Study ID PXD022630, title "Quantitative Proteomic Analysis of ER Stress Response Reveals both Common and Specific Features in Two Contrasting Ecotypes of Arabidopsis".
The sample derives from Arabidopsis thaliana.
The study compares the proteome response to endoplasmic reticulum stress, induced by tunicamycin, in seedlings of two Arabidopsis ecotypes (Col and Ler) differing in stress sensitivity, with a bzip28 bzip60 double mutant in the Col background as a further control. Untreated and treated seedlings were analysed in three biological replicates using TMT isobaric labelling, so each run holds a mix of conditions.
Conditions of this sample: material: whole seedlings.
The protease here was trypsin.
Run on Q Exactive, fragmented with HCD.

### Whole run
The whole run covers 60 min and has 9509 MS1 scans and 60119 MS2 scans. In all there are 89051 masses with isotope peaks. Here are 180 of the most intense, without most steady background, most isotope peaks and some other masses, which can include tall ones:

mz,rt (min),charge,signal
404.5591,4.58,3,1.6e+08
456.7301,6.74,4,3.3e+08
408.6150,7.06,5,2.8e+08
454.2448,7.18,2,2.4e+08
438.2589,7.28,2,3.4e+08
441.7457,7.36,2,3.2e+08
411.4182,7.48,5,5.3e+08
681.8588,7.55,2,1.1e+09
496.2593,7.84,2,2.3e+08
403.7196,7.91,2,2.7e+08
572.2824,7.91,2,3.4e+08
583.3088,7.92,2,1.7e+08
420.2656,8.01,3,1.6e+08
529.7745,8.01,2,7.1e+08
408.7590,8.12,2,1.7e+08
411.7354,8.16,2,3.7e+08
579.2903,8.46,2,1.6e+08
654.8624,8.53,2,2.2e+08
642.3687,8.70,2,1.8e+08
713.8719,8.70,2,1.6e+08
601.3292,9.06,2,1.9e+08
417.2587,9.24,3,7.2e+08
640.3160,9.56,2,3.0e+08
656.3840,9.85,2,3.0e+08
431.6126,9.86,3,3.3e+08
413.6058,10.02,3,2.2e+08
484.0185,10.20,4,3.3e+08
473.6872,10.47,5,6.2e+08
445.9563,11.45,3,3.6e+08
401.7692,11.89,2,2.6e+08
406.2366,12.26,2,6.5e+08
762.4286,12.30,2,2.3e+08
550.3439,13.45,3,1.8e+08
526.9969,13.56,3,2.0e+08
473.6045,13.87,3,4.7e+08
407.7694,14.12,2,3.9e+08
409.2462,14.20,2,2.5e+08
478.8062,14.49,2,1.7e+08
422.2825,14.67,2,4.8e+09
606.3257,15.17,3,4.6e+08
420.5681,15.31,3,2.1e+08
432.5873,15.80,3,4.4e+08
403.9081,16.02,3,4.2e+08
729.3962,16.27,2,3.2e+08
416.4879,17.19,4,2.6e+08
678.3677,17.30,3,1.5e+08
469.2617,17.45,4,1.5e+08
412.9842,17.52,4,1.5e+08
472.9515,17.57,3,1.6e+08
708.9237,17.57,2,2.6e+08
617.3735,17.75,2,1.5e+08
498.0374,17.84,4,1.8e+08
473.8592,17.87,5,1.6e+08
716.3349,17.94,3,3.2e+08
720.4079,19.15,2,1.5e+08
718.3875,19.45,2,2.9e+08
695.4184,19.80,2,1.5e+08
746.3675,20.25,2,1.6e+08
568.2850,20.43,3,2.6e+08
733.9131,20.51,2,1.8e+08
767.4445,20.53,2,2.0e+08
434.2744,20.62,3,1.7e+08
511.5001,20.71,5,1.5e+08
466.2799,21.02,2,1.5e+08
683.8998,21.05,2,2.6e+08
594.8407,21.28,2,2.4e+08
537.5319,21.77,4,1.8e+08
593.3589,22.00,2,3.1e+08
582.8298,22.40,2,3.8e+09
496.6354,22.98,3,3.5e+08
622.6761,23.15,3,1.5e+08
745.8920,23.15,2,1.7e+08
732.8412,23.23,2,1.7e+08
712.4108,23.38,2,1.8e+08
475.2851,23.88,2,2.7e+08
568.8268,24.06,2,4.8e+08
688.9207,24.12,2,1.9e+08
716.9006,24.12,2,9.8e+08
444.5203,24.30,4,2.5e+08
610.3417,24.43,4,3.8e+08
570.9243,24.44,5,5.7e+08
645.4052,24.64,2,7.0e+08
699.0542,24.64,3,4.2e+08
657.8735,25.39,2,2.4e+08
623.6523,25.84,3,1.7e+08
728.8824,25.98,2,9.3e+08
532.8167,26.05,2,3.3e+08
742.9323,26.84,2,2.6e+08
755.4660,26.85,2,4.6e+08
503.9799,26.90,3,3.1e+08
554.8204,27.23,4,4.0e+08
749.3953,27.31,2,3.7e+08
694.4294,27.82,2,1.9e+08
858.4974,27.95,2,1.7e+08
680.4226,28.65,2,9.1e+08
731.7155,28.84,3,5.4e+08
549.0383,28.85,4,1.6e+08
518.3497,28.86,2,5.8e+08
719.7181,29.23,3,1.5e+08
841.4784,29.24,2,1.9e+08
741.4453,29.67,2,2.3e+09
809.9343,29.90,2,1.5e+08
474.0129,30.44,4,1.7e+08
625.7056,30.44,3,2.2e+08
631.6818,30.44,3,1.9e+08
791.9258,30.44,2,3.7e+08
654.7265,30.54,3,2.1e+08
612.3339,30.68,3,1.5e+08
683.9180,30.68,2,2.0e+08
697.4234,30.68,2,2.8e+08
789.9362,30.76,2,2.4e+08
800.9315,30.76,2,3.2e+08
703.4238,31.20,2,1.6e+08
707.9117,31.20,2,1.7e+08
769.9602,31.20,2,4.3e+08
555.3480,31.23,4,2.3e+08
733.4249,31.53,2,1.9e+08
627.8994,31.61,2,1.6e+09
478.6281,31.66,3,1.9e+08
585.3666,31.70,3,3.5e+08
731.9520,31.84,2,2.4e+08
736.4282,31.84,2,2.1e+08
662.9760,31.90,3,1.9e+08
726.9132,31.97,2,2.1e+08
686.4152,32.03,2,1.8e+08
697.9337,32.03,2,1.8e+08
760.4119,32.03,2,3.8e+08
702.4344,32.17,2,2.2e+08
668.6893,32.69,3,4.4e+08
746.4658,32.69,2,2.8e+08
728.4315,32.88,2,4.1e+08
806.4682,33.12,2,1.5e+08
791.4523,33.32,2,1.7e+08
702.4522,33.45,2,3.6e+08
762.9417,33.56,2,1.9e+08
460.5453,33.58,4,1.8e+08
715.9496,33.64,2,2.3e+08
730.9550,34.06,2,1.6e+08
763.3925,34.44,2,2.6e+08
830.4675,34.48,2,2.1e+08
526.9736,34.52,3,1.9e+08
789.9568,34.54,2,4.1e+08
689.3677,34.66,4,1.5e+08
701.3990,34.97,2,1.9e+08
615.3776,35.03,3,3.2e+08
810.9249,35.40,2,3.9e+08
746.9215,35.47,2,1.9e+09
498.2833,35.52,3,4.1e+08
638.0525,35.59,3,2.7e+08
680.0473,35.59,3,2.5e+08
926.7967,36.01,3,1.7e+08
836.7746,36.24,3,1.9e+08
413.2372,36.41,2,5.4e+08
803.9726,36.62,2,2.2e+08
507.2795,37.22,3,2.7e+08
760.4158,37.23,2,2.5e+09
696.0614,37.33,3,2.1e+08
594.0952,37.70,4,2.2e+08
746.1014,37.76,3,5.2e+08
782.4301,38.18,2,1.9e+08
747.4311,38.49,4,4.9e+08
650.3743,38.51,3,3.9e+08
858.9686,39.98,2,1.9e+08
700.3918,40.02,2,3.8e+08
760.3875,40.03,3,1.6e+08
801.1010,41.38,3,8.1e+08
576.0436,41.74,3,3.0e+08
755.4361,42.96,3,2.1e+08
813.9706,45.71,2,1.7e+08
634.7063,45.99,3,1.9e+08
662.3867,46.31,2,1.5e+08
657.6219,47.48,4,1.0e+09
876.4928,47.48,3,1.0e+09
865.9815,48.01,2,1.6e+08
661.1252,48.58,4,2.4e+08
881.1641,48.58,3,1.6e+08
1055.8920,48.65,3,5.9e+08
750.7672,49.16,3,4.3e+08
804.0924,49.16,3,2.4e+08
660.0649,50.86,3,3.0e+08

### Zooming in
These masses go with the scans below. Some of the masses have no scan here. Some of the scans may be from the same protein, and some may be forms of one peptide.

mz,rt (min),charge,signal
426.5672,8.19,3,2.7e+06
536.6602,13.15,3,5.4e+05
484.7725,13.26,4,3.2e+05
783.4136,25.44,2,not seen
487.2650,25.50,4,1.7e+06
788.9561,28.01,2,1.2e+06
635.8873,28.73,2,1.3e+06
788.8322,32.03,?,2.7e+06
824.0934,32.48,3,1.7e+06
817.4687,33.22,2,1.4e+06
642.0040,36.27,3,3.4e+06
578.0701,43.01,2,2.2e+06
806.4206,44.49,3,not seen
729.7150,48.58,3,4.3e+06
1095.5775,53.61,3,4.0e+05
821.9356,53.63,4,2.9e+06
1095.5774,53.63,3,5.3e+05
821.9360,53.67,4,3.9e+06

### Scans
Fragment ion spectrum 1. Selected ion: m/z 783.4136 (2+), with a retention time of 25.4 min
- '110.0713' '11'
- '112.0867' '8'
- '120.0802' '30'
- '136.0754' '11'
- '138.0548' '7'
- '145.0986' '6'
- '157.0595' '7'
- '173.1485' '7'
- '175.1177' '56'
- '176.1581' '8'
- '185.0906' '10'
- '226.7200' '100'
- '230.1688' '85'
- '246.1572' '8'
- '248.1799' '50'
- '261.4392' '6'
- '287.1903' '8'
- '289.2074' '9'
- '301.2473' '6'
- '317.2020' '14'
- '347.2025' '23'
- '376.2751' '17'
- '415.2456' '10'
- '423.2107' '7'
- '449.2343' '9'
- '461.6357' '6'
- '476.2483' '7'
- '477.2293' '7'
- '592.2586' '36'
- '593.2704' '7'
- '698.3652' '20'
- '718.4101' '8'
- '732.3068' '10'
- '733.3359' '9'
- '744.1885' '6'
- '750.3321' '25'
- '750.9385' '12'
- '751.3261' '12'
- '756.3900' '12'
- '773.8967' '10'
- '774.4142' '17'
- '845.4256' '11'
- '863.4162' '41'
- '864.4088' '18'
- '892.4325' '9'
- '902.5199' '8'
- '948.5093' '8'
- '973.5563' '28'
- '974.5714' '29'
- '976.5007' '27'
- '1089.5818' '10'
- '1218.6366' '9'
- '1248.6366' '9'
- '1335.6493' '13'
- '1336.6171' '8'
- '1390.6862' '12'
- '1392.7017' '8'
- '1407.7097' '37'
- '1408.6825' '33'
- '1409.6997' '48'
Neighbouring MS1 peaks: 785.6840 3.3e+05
Possible sequences:
1. (+229.16)-SC(+57.02)DASLLLETAR at M+1 - almost certain, 99%
Annotation:
112.09 → Imm-R-NH3
175.12 → y1
230.17 → intact tag
246.16 → y2
289.21 → a1
317.20 → b1
347.20 → y3
449.23 → a2
476.25 → y4
477.23 → b2
592.26 → b3
593.27 → b3 isotope
732.31 → b5-H2O
750.33 → b5
751.33 → b5 isotope
773.90 → parent-H2O(2+)
774.41 → parent-NH3(2+)
845.43 → b6-H2O
863.42 → b6
864.41 → b6 isotope
902.52 → y8
948.51 → a7
973.56 → y9
974.57 → y9 isotope
976.50 → b7
1089.58 → b8
1218.64 → b9
1248.64 → y11
1390.69 → b11

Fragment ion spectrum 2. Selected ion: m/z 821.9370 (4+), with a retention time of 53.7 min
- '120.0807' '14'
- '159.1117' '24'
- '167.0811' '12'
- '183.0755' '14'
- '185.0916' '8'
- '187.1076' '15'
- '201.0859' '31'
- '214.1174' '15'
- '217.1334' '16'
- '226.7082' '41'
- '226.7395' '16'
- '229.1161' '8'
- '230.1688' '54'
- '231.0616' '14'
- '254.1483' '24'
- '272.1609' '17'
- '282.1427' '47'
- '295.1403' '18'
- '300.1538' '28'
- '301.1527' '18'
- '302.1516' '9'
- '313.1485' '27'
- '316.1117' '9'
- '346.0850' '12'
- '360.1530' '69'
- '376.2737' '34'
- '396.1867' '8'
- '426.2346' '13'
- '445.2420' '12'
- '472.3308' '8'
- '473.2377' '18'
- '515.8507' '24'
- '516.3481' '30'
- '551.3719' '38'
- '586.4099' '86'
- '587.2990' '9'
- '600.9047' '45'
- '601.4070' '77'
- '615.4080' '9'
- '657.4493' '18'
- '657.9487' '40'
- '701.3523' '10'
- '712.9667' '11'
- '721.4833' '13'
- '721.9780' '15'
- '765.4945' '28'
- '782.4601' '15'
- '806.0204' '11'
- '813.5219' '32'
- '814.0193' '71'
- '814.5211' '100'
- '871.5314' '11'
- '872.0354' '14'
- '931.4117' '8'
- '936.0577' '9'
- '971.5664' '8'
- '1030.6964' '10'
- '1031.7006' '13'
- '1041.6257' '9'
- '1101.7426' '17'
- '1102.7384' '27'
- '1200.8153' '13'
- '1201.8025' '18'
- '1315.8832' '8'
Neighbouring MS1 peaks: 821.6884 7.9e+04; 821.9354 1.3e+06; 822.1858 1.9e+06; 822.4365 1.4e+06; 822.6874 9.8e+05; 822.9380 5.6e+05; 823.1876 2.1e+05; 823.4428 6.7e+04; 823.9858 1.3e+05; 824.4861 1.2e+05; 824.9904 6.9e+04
Possible sequences:
1. (+42.01)-ASVNPFDLLDDDAEDPSQIVASK(+229.16)PLK(+229.16) - highly likely, 90%
Annotation:
120.08 → Imm-F
183.08 → b2-H2O
201.09 → b2
230.17 → intact tag
272.16 → a3
282.14 → b3-H2O
295.14 → int(PSQ-H2O)
300.15 → b3
301.15 → int(SVN)
313.15 → int(PSQ)
316.11 → int(DAE)
346.09 → int(DDD)
360.15 → int(PFD)
376.27 → y1
396.19 → b4-H2O
426.23 → int(PSQI)
472.33 → y4(2+)
473.24 → int(PFDL)
515.85 → y5(2+)
516.35 → y5(2+) isotope
551.37 → y6(2+)
586.41 → y3
600.90 → y7(2+)
615.41 → int(VASK(+229.16))
657.45 → y8(2+)
701.35 → int(PFDLLD)
712.97 → y9-NH3(2+)
721.48 → y9(2+)
721.98 → y9(2+) isotope
813.52 → y11(2+)
1030.70 → y5
1031.70 → y5 isotope
1101.74 → y6
1200.82 → y7
1201.80 → y7 isotope

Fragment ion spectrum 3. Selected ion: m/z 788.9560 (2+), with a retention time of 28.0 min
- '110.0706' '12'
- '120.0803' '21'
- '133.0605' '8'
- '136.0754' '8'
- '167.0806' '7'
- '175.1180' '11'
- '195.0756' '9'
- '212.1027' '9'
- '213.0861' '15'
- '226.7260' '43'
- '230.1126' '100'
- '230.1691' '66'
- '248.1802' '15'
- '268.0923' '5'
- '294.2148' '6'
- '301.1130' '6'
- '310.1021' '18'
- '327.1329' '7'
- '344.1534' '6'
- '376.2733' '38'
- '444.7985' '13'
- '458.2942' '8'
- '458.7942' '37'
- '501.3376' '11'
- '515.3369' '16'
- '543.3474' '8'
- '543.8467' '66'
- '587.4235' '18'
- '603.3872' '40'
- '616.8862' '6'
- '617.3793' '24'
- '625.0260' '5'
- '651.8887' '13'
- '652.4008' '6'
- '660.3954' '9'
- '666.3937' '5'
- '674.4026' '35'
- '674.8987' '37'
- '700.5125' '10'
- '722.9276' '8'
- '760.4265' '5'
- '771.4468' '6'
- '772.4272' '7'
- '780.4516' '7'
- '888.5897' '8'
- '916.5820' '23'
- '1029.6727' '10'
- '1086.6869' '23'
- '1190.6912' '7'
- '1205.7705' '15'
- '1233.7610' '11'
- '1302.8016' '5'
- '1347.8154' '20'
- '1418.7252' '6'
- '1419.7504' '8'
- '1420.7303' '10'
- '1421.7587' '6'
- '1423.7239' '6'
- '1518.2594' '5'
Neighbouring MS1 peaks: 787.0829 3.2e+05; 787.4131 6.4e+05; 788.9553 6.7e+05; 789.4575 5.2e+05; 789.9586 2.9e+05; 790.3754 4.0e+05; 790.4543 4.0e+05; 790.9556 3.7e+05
Possible sequences:
1. (+229.16)-K(+229.16)LSELGFNPN - almost certain, 99%
Annotation:
120.08 → Imm-F
133.06 → y1
212.10 → y2-H2O
213.09 → y2-NH3
230.11 → y2
230.17 → intact tag
327.13 → y3-NH3
344.15 → y3
515.34 → b5(2+)
543.85 → b6(2+)
587.42 → b1
617.38 → b7(2+)
674.40 → b8(2+)
674.90 → b8(2+) isotope
700.51 → b2
722.93 → b9(2+)
780.45 → parent-NH3(2+)
888.59 → a4
916.58 → b4
1029.67 → b5
1086.69 → b6
1205.77 → a7
1233.76 → b7
1347.82 → b8

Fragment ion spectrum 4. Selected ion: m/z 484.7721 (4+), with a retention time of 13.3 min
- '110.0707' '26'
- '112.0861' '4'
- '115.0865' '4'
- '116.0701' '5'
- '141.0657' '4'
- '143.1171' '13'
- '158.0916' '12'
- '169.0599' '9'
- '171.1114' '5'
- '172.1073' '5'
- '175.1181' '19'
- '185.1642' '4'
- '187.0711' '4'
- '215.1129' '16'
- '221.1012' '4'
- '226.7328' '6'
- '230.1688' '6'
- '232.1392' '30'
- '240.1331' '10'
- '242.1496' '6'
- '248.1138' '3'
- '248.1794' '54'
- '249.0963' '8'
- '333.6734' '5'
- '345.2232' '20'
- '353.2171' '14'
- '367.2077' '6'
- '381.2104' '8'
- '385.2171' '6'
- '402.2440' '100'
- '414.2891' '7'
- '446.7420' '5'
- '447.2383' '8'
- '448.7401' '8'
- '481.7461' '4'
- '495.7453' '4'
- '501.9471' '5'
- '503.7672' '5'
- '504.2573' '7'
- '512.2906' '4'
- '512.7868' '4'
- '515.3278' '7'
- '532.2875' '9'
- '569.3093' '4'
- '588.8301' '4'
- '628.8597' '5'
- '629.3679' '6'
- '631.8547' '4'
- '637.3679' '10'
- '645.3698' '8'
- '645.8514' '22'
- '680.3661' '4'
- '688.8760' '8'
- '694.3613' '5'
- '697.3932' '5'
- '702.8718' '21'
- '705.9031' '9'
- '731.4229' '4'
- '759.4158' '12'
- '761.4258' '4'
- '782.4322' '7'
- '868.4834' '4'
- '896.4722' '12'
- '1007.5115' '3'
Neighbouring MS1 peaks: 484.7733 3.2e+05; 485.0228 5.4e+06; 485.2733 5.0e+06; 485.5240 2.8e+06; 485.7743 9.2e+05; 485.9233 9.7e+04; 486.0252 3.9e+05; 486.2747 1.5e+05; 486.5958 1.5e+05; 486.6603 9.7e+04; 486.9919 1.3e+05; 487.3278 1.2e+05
Possible sequences:
1. (+229.16)-APNGNVNGAVPSLRGQR - more likely than not, 65%
Annotation:
112.09 → Imm-R-NH3
158.09 → y1-NH3
175.12 → y1
230.17 → intact tag
512.29 → b3
569.31 → b4
629.37 → y5
761.43 → y15-NH3(2+)
782.43 → b6
896.47 → b7
1007.51 → b9-NH3

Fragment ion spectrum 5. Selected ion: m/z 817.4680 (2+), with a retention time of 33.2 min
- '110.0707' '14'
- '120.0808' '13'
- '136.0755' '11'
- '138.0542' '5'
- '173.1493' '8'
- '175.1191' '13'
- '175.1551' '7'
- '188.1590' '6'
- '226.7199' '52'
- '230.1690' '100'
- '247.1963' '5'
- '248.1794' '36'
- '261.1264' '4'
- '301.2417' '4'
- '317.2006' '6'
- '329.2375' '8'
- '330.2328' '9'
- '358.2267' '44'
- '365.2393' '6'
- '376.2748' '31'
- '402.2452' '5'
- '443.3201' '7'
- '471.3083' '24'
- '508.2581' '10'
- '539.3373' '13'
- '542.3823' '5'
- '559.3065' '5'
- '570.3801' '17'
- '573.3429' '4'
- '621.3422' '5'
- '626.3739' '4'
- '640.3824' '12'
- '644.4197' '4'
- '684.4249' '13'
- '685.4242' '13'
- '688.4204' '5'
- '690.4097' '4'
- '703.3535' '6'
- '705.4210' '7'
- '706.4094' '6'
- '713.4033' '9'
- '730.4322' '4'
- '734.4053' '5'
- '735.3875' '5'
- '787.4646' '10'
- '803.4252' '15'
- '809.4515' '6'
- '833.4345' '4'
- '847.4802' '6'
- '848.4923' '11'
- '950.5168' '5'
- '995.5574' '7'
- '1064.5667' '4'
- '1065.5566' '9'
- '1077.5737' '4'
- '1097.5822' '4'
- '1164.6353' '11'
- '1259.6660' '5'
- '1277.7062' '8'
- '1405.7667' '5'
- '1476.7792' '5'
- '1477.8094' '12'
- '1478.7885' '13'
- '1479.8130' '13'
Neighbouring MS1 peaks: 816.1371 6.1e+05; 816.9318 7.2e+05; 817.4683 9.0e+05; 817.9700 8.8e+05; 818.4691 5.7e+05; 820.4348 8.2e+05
Possible sequences:
1. (+229.16)-QIVNYFTYK(+229.16) - almost certain, 99%
Annotation:
120.08 → Imm-F
136.08 → Imm-Y
230.17 → intact tag
330.23 → a1
358.23 → b1
376.27 → y1
443.32 → a2
471.31 → b2
539.34 → y2
542.38 → a3
570.38 → b3
640.38 → y3
684.42 → b4
787.46 → y4
847.48 → b5
950.52 → y5
1064.57 → y6
1077.57 → b7-H2O
1259.67 → y8-NH3

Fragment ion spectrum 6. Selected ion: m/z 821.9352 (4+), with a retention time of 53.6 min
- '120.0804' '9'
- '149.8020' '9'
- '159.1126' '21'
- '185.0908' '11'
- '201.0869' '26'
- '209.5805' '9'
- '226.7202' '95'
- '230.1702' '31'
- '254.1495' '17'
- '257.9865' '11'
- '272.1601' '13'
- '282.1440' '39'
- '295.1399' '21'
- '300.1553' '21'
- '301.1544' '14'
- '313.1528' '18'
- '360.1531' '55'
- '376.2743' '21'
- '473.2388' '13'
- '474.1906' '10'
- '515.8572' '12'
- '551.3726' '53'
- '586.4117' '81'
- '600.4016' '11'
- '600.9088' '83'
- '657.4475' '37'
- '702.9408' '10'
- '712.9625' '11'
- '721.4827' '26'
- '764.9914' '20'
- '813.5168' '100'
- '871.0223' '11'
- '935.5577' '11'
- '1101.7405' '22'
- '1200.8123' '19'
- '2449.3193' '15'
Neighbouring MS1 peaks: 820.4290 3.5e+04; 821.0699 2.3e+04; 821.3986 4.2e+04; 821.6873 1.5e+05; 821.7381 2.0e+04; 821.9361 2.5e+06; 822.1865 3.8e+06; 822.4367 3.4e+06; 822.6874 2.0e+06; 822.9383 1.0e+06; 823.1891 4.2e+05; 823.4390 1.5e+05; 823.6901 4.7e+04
The same precursor as scan 2 and at about the same time. The peaks in common include that scan's y5(2+), y6, y6(2+), y7, y7(2+), y8(2+), y9(2+) and y11(2+).
Possible sequences:
1. (+42.01)-ASVNPFDLLDDDAEDPSQIVASK(+229.16)PLK(+229.16) - almost certain, 99%
Annotation:
120.08 → Imm-F
185.09 → int(PS)
201.09 → b2
230.17 → intact tag
272.16 → a3
282.14 → b3-H2O
295.14 → int(PSQ-H2O)
300.16 → b3
301.15 → int(SVN)
313.15 → int(PSQ)
360.15 → int(PFD)
376.27 → y1
473.24 → int(PFDL)
474.19 → int(NPFD)
515.86 → y5(2+)
551.37 → y6(2+)
586.41 → y3
600.91 → y7(2+)
657.45 → y8(2+)
712.96 → y9-NH3(2+)
721.48 → y9(2+)
764.99 → y10(2+)
813.52 → y11(2+)
871.02 → y12(2+)
935.56 → y13(2+)
1101.74 → y6
1200.81 → y7

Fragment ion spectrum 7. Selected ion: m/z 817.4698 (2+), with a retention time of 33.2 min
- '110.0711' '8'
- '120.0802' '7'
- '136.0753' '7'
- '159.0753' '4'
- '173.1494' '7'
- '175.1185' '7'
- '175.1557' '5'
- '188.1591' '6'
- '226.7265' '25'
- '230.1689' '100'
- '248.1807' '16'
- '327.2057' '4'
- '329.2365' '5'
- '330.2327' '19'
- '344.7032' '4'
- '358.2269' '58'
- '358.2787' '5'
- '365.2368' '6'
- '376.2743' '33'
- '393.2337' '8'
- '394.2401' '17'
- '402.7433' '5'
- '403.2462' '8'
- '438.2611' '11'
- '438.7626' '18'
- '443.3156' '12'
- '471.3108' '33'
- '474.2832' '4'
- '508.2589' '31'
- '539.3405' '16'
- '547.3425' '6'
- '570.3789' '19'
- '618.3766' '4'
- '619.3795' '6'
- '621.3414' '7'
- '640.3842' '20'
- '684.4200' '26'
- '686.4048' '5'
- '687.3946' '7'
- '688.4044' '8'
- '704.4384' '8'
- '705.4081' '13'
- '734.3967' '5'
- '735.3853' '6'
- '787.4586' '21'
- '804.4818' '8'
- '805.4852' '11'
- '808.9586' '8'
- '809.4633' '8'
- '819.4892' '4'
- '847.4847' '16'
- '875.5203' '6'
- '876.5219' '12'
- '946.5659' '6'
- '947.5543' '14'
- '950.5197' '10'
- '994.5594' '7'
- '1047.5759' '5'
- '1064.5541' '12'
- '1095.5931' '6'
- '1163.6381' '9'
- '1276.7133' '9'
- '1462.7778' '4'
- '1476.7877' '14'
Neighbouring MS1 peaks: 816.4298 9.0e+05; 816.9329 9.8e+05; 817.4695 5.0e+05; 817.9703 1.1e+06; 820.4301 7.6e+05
Same precursor as scan 5 and at about the same time. Recurring here: that scan's b4, b5, y1, y2, y3, y4, y5 and y6.
Possible sequences:
1. (+229.16)-QIVNYFTYK(+229.16) - almost certain, 99%
Annotation:
120.08 → Imm-F
136.08 → Imm-Y
230.17 → intact tag
327.21 → int(IVN)
330.23 → a1
358.23 → b1
376.27 → y1
443.32 → a2
471.31 → b2
539.34 → y2
570.38 → b3
640.38 → y3
684.42 → b4
787.46 → y4
808.96 → parent-NH3(2+)
809.46 → parent-NH3(2+) isotope
819.49 → a5
847.48 → b5
950.52 → y5
994.56 → b6
1064.55 → y6
1095.59 → b7
1163.64 → y7
1276.71 → y8

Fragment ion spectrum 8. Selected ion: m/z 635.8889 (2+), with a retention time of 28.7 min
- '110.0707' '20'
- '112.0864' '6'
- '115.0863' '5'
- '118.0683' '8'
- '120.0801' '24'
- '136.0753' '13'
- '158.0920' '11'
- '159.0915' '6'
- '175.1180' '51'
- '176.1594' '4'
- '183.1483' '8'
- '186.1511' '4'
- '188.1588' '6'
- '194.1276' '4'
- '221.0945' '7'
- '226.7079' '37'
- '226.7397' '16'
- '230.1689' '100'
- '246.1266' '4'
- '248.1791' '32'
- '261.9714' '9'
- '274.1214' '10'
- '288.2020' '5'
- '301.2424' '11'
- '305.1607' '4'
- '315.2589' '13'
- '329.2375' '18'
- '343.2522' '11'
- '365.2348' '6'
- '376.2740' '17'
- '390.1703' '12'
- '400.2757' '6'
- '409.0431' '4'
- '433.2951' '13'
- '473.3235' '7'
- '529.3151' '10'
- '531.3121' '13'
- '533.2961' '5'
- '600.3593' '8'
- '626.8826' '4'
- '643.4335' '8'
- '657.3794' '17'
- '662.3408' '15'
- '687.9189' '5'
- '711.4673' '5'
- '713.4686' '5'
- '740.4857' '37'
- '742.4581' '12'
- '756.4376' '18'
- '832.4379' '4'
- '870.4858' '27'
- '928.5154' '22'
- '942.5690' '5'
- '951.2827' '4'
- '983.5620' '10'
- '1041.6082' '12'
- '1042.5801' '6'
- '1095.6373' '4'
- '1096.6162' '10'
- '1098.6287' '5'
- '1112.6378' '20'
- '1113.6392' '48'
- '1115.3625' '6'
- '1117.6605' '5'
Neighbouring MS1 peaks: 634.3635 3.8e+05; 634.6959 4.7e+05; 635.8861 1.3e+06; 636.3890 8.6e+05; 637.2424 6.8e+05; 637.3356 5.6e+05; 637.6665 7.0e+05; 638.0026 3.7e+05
Possible sequences:
1. (+229.16)-LGEAGVNLLR - highly likely, 90%
Annotation:
112.09 → Imm-R-NH3
158.09 → y1-NH3
175.12 → y1
230.17 → intact tag
288.20 → y2
315.26 → a1
343.25 → b1
400.28 → b2
529.32 → b3
600.36 → b4
626.88 → parent-H2O(2+)
657.38 → b5
742.46 → y7
756.44 → b6
870.49 → b7
928.52 → y9
983.56 → b8

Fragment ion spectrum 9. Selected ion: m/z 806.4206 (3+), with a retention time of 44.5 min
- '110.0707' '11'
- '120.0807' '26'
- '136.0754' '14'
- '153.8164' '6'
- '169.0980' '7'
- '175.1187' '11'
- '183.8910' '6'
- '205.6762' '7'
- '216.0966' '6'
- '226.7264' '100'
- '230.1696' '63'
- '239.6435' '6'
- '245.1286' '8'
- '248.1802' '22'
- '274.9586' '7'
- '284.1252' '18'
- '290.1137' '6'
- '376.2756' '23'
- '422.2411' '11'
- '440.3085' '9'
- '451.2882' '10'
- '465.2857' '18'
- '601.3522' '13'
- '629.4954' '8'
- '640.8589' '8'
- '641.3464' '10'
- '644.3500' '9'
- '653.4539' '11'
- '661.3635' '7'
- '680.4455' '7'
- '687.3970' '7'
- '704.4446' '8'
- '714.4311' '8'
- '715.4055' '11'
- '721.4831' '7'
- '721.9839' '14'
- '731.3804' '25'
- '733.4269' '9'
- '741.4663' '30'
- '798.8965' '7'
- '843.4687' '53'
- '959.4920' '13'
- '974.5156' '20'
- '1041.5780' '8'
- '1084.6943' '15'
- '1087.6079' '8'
Possible sequences:
1. (+229.16)-SIGNLEMLEELDISNNQIR - almost certain, 99%
Annotation:
175.12 → y1
230.17 → intact tag
601.35 → b4
644.35 → y5
714.43 → b5
731.38 → y6
843.47 → b6
959.49 → y8
974.52 → b7
1087.61 → b8

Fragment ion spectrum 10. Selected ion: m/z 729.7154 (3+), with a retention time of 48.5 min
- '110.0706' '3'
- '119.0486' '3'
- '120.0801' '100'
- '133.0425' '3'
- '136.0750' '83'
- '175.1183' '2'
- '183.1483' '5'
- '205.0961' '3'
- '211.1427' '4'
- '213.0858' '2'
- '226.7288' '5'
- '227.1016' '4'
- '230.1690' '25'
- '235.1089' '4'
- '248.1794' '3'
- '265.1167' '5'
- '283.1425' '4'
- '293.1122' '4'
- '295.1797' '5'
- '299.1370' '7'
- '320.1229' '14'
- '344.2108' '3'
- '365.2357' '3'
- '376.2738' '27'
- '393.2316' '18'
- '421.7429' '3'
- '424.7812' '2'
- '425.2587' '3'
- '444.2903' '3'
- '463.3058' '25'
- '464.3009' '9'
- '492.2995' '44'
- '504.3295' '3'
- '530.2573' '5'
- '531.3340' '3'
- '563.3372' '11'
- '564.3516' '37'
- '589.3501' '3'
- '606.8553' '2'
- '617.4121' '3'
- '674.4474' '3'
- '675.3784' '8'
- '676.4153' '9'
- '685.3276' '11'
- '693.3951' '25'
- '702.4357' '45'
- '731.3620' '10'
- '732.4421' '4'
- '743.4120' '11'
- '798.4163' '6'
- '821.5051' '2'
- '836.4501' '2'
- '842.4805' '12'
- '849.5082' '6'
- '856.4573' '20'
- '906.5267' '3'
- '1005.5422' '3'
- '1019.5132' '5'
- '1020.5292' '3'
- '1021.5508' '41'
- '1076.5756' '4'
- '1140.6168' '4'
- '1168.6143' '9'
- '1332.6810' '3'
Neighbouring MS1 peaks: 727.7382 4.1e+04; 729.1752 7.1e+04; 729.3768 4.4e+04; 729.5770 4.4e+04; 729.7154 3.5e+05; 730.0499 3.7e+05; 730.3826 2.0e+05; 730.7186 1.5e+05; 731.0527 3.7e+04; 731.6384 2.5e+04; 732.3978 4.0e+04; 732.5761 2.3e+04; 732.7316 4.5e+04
Possible sequences:
1. (+229.16)-YVPLFGDFYYETSK(+229.16) - almost certain, 99%
Annotation:
120.08 → Imm-F
136.08 → Imm-Y
183.15 → int(PL-CO)
205.10 → int(FG)
211.14 → int(PL)
230.17 → intact tag
265.12 → int(YE-CO)
293.11 → int(YE)
320.12 → int(FGD)
365.24 → a1
376.27 → y1
393.23 → b1
463.31 → y2
464.30 → a2
492.30 → b2
530.26 → int(PLFGD)
564.35 → y3
589.35 → b3
674.45 → a4
675.38 → y4-H2O
693.40 → y4
702.44 → b4
821.51 → a5
849.51 → b5
856.46 → y5
906.53 → b6
1019.51 → y6
1020.53 → y6 isotope
1021.55 → b7
1140.62 → a8
1168.61 → b8

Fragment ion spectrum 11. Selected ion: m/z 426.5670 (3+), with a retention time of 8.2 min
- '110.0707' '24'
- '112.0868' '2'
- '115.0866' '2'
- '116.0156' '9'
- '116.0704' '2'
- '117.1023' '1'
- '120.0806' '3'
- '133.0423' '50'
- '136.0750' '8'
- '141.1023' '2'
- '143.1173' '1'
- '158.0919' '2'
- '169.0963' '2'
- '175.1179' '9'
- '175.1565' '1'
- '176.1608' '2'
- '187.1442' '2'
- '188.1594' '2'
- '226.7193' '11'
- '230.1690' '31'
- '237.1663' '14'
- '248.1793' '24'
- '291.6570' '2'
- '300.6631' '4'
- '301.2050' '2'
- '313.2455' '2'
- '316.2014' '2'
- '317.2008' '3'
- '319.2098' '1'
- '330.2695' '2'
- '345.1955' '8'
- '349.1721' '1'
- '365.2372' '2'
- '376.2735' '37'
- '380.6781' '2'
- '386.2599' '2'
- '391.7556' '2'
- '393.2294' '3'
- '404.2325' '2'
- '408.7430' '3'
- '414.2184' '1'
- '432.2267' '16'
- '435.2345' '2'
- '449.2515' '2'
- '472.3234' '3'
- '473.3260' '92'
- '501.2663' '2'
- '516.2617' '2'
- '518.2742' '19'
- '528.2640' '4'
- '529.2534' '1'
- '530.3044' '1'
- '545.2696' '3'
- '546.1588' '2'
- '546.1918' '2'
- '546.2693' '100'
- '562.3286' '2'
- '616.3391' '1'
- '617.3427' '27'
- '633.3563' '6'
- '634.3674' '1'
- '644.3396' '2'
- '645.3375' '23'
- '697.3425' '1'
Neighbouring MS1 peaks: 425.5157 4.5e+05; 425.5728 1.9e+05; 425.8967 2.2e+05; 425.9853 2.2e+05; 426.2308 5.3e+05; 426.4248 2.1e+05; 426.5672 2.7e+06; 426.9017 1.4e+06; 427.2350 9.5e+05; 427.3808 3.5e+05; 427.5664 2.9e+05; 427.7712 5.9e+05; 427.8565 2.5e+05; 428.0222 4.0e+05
Possible sequences:
1. (+229.16)-DSNVC(+57.02)PK(+229.16) - almost certain, 99%
Annotation:
133.04 → Imm-C(cam)
230.17 → intact tag
237.17 → y2(2+)
317.20 → a1
345.20 → b1
376.27 → y1
404.23 → a2
414.22 → b2-H2O
432.23 → b2
473.33 → y2
518.27 → a3
528.26 → b3-H2O
546.27 → b3
617.34 → a4
633.36 → y3
634.37 → y3 isotope
645.34 → b4

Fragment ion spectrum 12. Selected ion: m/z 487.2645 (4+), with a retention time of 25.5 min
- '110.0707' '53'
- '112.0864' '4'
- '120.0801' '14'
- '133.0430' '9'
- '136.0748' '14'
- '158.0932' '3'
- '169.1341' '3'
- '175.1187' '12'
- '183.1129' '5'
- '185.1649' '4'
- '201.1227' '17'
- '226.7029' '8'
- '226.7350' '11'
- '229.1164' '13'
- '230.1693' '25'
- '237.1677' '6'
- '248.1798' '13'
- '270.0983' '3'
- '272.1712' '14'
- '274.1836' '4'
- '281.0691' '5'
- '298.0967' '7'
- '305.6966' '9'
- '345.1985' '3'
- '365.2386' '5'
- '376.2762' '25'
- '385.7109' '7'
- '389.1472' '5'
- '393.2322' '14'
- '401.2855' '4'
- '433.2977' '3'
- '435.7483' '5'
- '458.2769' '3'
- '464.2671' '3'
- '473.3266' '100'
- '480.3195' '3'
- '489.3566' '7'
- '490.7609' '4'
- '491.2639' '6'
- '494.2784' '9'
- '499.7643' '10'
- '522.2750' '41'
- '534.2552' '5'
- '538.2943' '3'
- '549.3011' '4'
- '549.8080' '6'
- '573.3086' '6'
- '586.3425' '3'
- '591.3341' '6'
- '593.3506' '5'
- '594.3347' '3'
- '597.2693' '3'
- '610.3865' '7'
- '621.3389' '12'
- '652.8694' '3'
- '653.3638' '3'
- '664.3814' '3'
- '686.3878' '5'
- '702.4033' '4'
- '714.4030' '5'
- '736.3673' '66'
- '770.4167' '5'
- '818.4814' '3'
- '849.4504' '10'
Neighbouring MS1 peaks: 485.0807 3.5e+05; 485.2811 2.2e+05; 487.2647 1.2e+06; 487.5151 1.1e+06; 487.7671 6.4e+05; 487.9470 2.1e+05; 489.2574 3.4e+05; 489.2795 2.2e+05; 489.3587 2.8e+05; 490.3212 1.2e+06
Possible sequences:
1. (+229.16)-YEVDLVEVC(+57.02)HPK(+229.16) - almost certain, 99%
Annotation:
110.07 → Imm-H
133.04 → Imm-C(cam)
136.07 → Imm-Y
201.12 → int(EV-CO)
229.12 → int(EV)
230.17 → intact tag
237.17 → y2(2+)
270.10 → int(C(+57.02)H-CO)
298.10 → int(C(+57.02)H)
305.70 → y3(2+)
365.24 → a1
376.28 → y1
385.71 → y4(2+)
389.15 → int(EVC(+57.02))
393.23 → b1
473.33 → y2
490.76 → y6-H2O(2+)
494.28 → a2
499.76 → y6(2+)
522.28 → b2
549.30 → y7(2+)
593.35 → a3
610.39 → y3
621.34 → b3
736.37 → b4
770.42 → y4
849.45 → b5

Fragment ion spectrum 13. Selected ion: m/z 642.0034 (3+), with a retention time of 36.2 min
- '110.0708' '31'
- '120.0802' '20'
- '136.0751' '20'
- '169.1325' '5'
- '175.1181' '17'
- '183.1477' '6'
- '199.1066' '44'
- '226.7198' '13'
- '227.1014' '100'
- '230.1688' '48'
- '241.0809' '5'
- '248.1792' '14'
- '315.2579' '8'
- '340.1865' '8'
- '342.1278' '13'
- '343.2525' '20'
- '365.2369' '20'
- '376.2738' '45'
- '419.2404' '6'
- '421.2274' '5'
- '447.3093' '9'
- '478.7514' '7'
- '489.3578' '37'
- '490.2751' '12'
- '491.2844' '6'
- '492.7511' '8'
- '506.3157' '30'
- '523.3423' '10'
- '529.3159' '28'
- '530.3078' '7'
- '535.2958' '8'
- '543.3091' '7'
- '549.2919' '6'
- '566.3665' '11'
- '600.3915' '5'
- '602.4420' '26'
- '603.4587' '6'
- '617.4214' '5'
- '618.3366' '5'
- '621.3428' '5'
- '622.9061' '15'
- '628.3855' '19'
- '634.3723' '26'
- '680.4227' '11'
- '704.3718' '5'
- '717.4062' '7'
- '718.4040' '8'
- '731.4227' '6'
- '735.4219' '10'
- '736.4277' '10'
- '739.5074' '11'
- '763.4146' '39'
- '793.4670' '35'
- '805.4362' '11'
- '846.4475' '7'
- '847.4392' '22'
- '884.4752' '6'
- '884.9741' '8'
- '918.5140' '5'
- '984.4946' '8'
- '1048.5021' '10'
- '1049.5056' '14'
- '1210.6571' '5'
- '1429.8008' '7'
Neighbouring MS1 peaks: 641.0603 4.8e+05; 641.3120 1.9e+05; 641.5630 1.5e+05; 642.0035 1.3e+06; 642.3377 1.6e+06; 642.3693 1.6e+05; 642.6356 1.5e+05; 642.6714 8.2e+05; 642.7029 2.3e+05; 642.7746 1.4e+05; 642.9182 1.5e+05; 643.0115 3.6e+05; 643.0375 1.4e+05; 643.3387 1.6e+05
Possible sequences:
1. (+229.16)-IYQEISDENLALMR - almost certain, 99%
Annotation:
136.08 → Imm-Y
175.12 → y1
230.17 → intact tag
315.26 → a1
343.25 → b1
419.24 → y3
490.28 → y4
491.28 → y4 isotope
506.32 → b2
634.37 → b3
717.41 → y6
735.42 → a4
763.41 → b4
846.45 → y7
1048.50 → y9

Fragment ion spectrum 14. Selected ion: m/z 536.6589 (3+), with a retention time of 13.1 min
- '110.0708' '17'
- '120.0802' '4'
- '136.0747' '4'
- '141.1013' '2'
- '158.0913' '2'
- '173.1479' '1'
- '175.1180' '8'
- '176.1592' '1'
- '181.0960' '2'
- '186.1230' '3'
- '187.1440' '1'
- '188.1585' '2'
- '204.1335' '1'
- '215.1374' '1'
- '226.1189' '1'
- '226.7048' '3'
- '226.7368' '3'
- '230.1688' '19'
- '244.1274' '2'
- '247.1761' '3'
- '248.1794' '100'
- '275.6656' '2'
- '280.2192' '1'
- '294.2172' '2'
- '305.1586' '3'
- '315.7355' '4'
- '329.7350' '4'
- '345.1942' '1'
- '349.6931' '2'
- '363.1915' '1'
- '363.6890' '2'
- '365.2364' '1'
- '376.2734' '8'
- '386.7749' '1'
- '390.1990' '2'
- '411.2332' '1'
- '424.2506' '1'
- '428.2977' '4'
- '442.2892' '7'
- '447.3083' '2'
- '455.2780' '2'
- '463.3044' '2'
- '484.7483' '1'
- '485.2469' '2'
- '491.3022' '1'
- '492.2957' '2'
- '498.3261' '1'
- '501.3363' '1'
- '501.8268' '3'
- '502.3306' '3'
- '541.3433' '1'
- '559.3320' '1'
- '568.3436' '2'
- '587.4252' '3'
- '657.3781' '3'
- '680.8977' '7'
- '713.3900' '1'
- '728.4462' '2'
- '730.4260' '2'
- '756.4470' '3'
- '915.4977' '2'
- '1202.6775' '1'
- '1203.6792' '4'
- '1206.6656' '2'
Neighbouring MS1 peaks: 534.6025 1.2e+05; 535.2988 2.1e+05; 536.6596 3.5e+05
Possible sequences: unassigned

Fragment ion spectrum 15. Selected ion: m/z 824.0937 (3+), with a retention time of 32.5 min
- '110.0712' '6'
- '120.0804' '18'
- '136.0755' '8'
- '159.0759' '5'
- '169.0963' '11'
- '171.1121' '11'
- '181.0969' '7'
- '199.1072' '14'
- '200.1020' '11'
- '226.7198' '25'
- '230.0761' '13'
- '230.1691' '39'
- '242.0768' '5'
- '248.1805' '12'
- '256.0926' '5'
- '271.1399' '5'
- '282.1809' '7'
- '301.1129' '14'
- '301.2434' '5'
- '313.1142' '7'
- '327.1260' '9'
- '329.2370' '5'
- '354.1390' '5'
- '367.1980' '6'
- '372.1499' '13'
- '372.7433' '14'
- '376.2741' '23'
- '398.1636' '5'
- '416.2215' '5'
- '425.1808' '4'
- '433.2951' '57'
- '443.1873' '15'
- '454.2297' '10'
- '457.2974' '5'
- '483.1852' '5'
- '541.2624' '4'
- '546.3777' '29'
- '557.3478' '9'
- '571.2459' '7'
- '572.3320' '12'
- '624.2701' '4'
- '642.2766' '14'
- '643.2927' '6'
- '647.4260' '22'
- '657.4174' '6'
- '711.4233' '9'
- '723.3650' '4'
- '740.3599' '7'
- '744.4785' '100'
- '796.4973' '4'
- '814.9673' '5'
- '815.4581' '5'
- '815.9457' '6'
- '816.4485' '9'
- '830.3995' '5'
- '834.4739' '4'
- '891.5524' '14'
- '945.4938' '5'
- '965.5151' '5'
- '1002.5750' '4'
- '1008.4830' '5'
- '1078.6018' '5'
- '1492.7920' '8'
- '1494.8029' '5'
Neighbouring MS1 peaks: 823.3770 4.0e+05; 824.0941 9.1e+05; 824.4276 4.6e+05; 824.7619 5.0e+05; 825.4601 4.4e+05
Possible sequences:
1. DGGAAAQAPTPAIGDSAQFPTLGK(+229.16) - almost certain, 99%
Annotation:
120.08 → Imm-F
159.08 → int(SA)
169.10 → int(AP)
171.11 → int(IG)
181.10 → int(PT-H2O)
199.11 → int(PT)
200.10 → int(AQ)
230.08 → b3
230.17 → intact tag
271.14 → int(AAQ)
282.18 → int(PAI)
301.11 → b4
354.14 → b5-H2O
367.20 → int(APTP)
372.15 → b5
372.74 → y5(2+)
376.27 → y1
425.18 → b6-H2O
433.30 → y2
443.19 → b6
454.23 → int(PAIGD)
541.26 → int(PAIGDS)
546.38 → y3
571.25 → b7
624.27 → b8-H2O
642.28 → b8
647.43 → y4
744.48 → y5
815.95 → y14(2+)
816.45 → y14(2+) isotope
891.55 → y6
1002.58 → y7-NH3

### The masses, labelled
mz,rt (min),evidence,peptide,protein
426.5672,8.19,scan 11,(+229.16)-DSNVC(+57.02)PK(+229.16),APX3
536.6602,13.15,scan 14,unknown,-
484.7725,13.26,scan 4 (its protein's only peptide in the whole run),(+229.16)-APNGNVNGAVPSLRGQR (uncertain),"GPI-anchored protein (A0A654FXE0), if the peptide is right (rests on one peptide)"
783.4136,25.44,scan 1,(+229.16)-SC(+57.02)DASLLLETAR at M+1,Peroxidase (A0A178VZV4)
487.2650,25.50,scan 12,(+229.16)-YEVDLVEVC(+57.02)HPK(+229.16),F19P19.12
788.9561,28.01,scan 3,(+229.16)-K(+229.16)LSELGFNPN,APX3
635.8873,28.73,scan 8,(+229.16)-LGEAGVNLLR,PGDH2
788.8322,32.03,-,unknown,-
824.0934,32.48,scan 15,DGGAAAQAPTPAIGDSAQFPTLGK(+229.16),RGGB
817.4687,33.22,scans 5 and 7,(+229.16)-QIVNYFTYK(+229.16),hypothetical protein (A0A7G2F8W7)
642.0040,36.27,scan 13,(+229.16)-IYQEISDENLALMR,hypothetical protein (A0A7G2F8W7)
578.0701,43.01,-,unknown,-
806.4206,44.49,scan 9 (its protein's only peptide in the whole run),(+229.16)-SIGNLEMLEELDISNNQIR,PIRL4 (rests on one peptide)
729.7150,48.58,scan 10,(+229.16)-YVPLFGDFYYETSK(+229.16),F19P19.12
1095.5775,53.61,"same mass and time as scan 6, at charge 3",(+42.01)-ASVNPFDLLDDDAEDPSQIVASK(+229.16)PLK(+229.16),RGGB
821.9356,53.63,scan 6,(+42.01)-ASVNPFDLLDDDAEDPSQIVASK(+229.16)PLK(+229.16),RGGB
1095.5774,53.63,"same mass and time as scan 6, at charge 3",(+42.01)-ASVNPFDLLDDDAEDPSQIVASK(+229.16)PLK(+229.16),RGGB
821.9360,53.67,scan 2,(+42.01)-ASVNPFDLLDDDAEDPSQIVASK(+229.16)PLK(+229.16),RGGB

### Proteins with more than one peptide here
- Scans 2, 6 and 15: 2 peptides of RGG repeats nuclear RNA binding protein B (RGGB, O23593). These scans cover residues 2-27 and 337-360 of its 360 residues.
- Scans 3 and 11: 2 peptides of L-ascorbate peroxidase 3 (APX3, Q42564). These scans cover residues 119-125 and 238-247 of its 287 residues.
- Scans 5, 7 and 13: 2 peptides of hypothetical protein (AT9943_LOCUS19608, A0A7G2F8W7). These scans cover residues 294-302 and 372-385 of its 810 residues.
- Scans 10 and 12: 2 peptides of F19P19.12 protein (F19P19.12, P93818). These scans cover residues 234-247 and 313-324 of its 453 residues.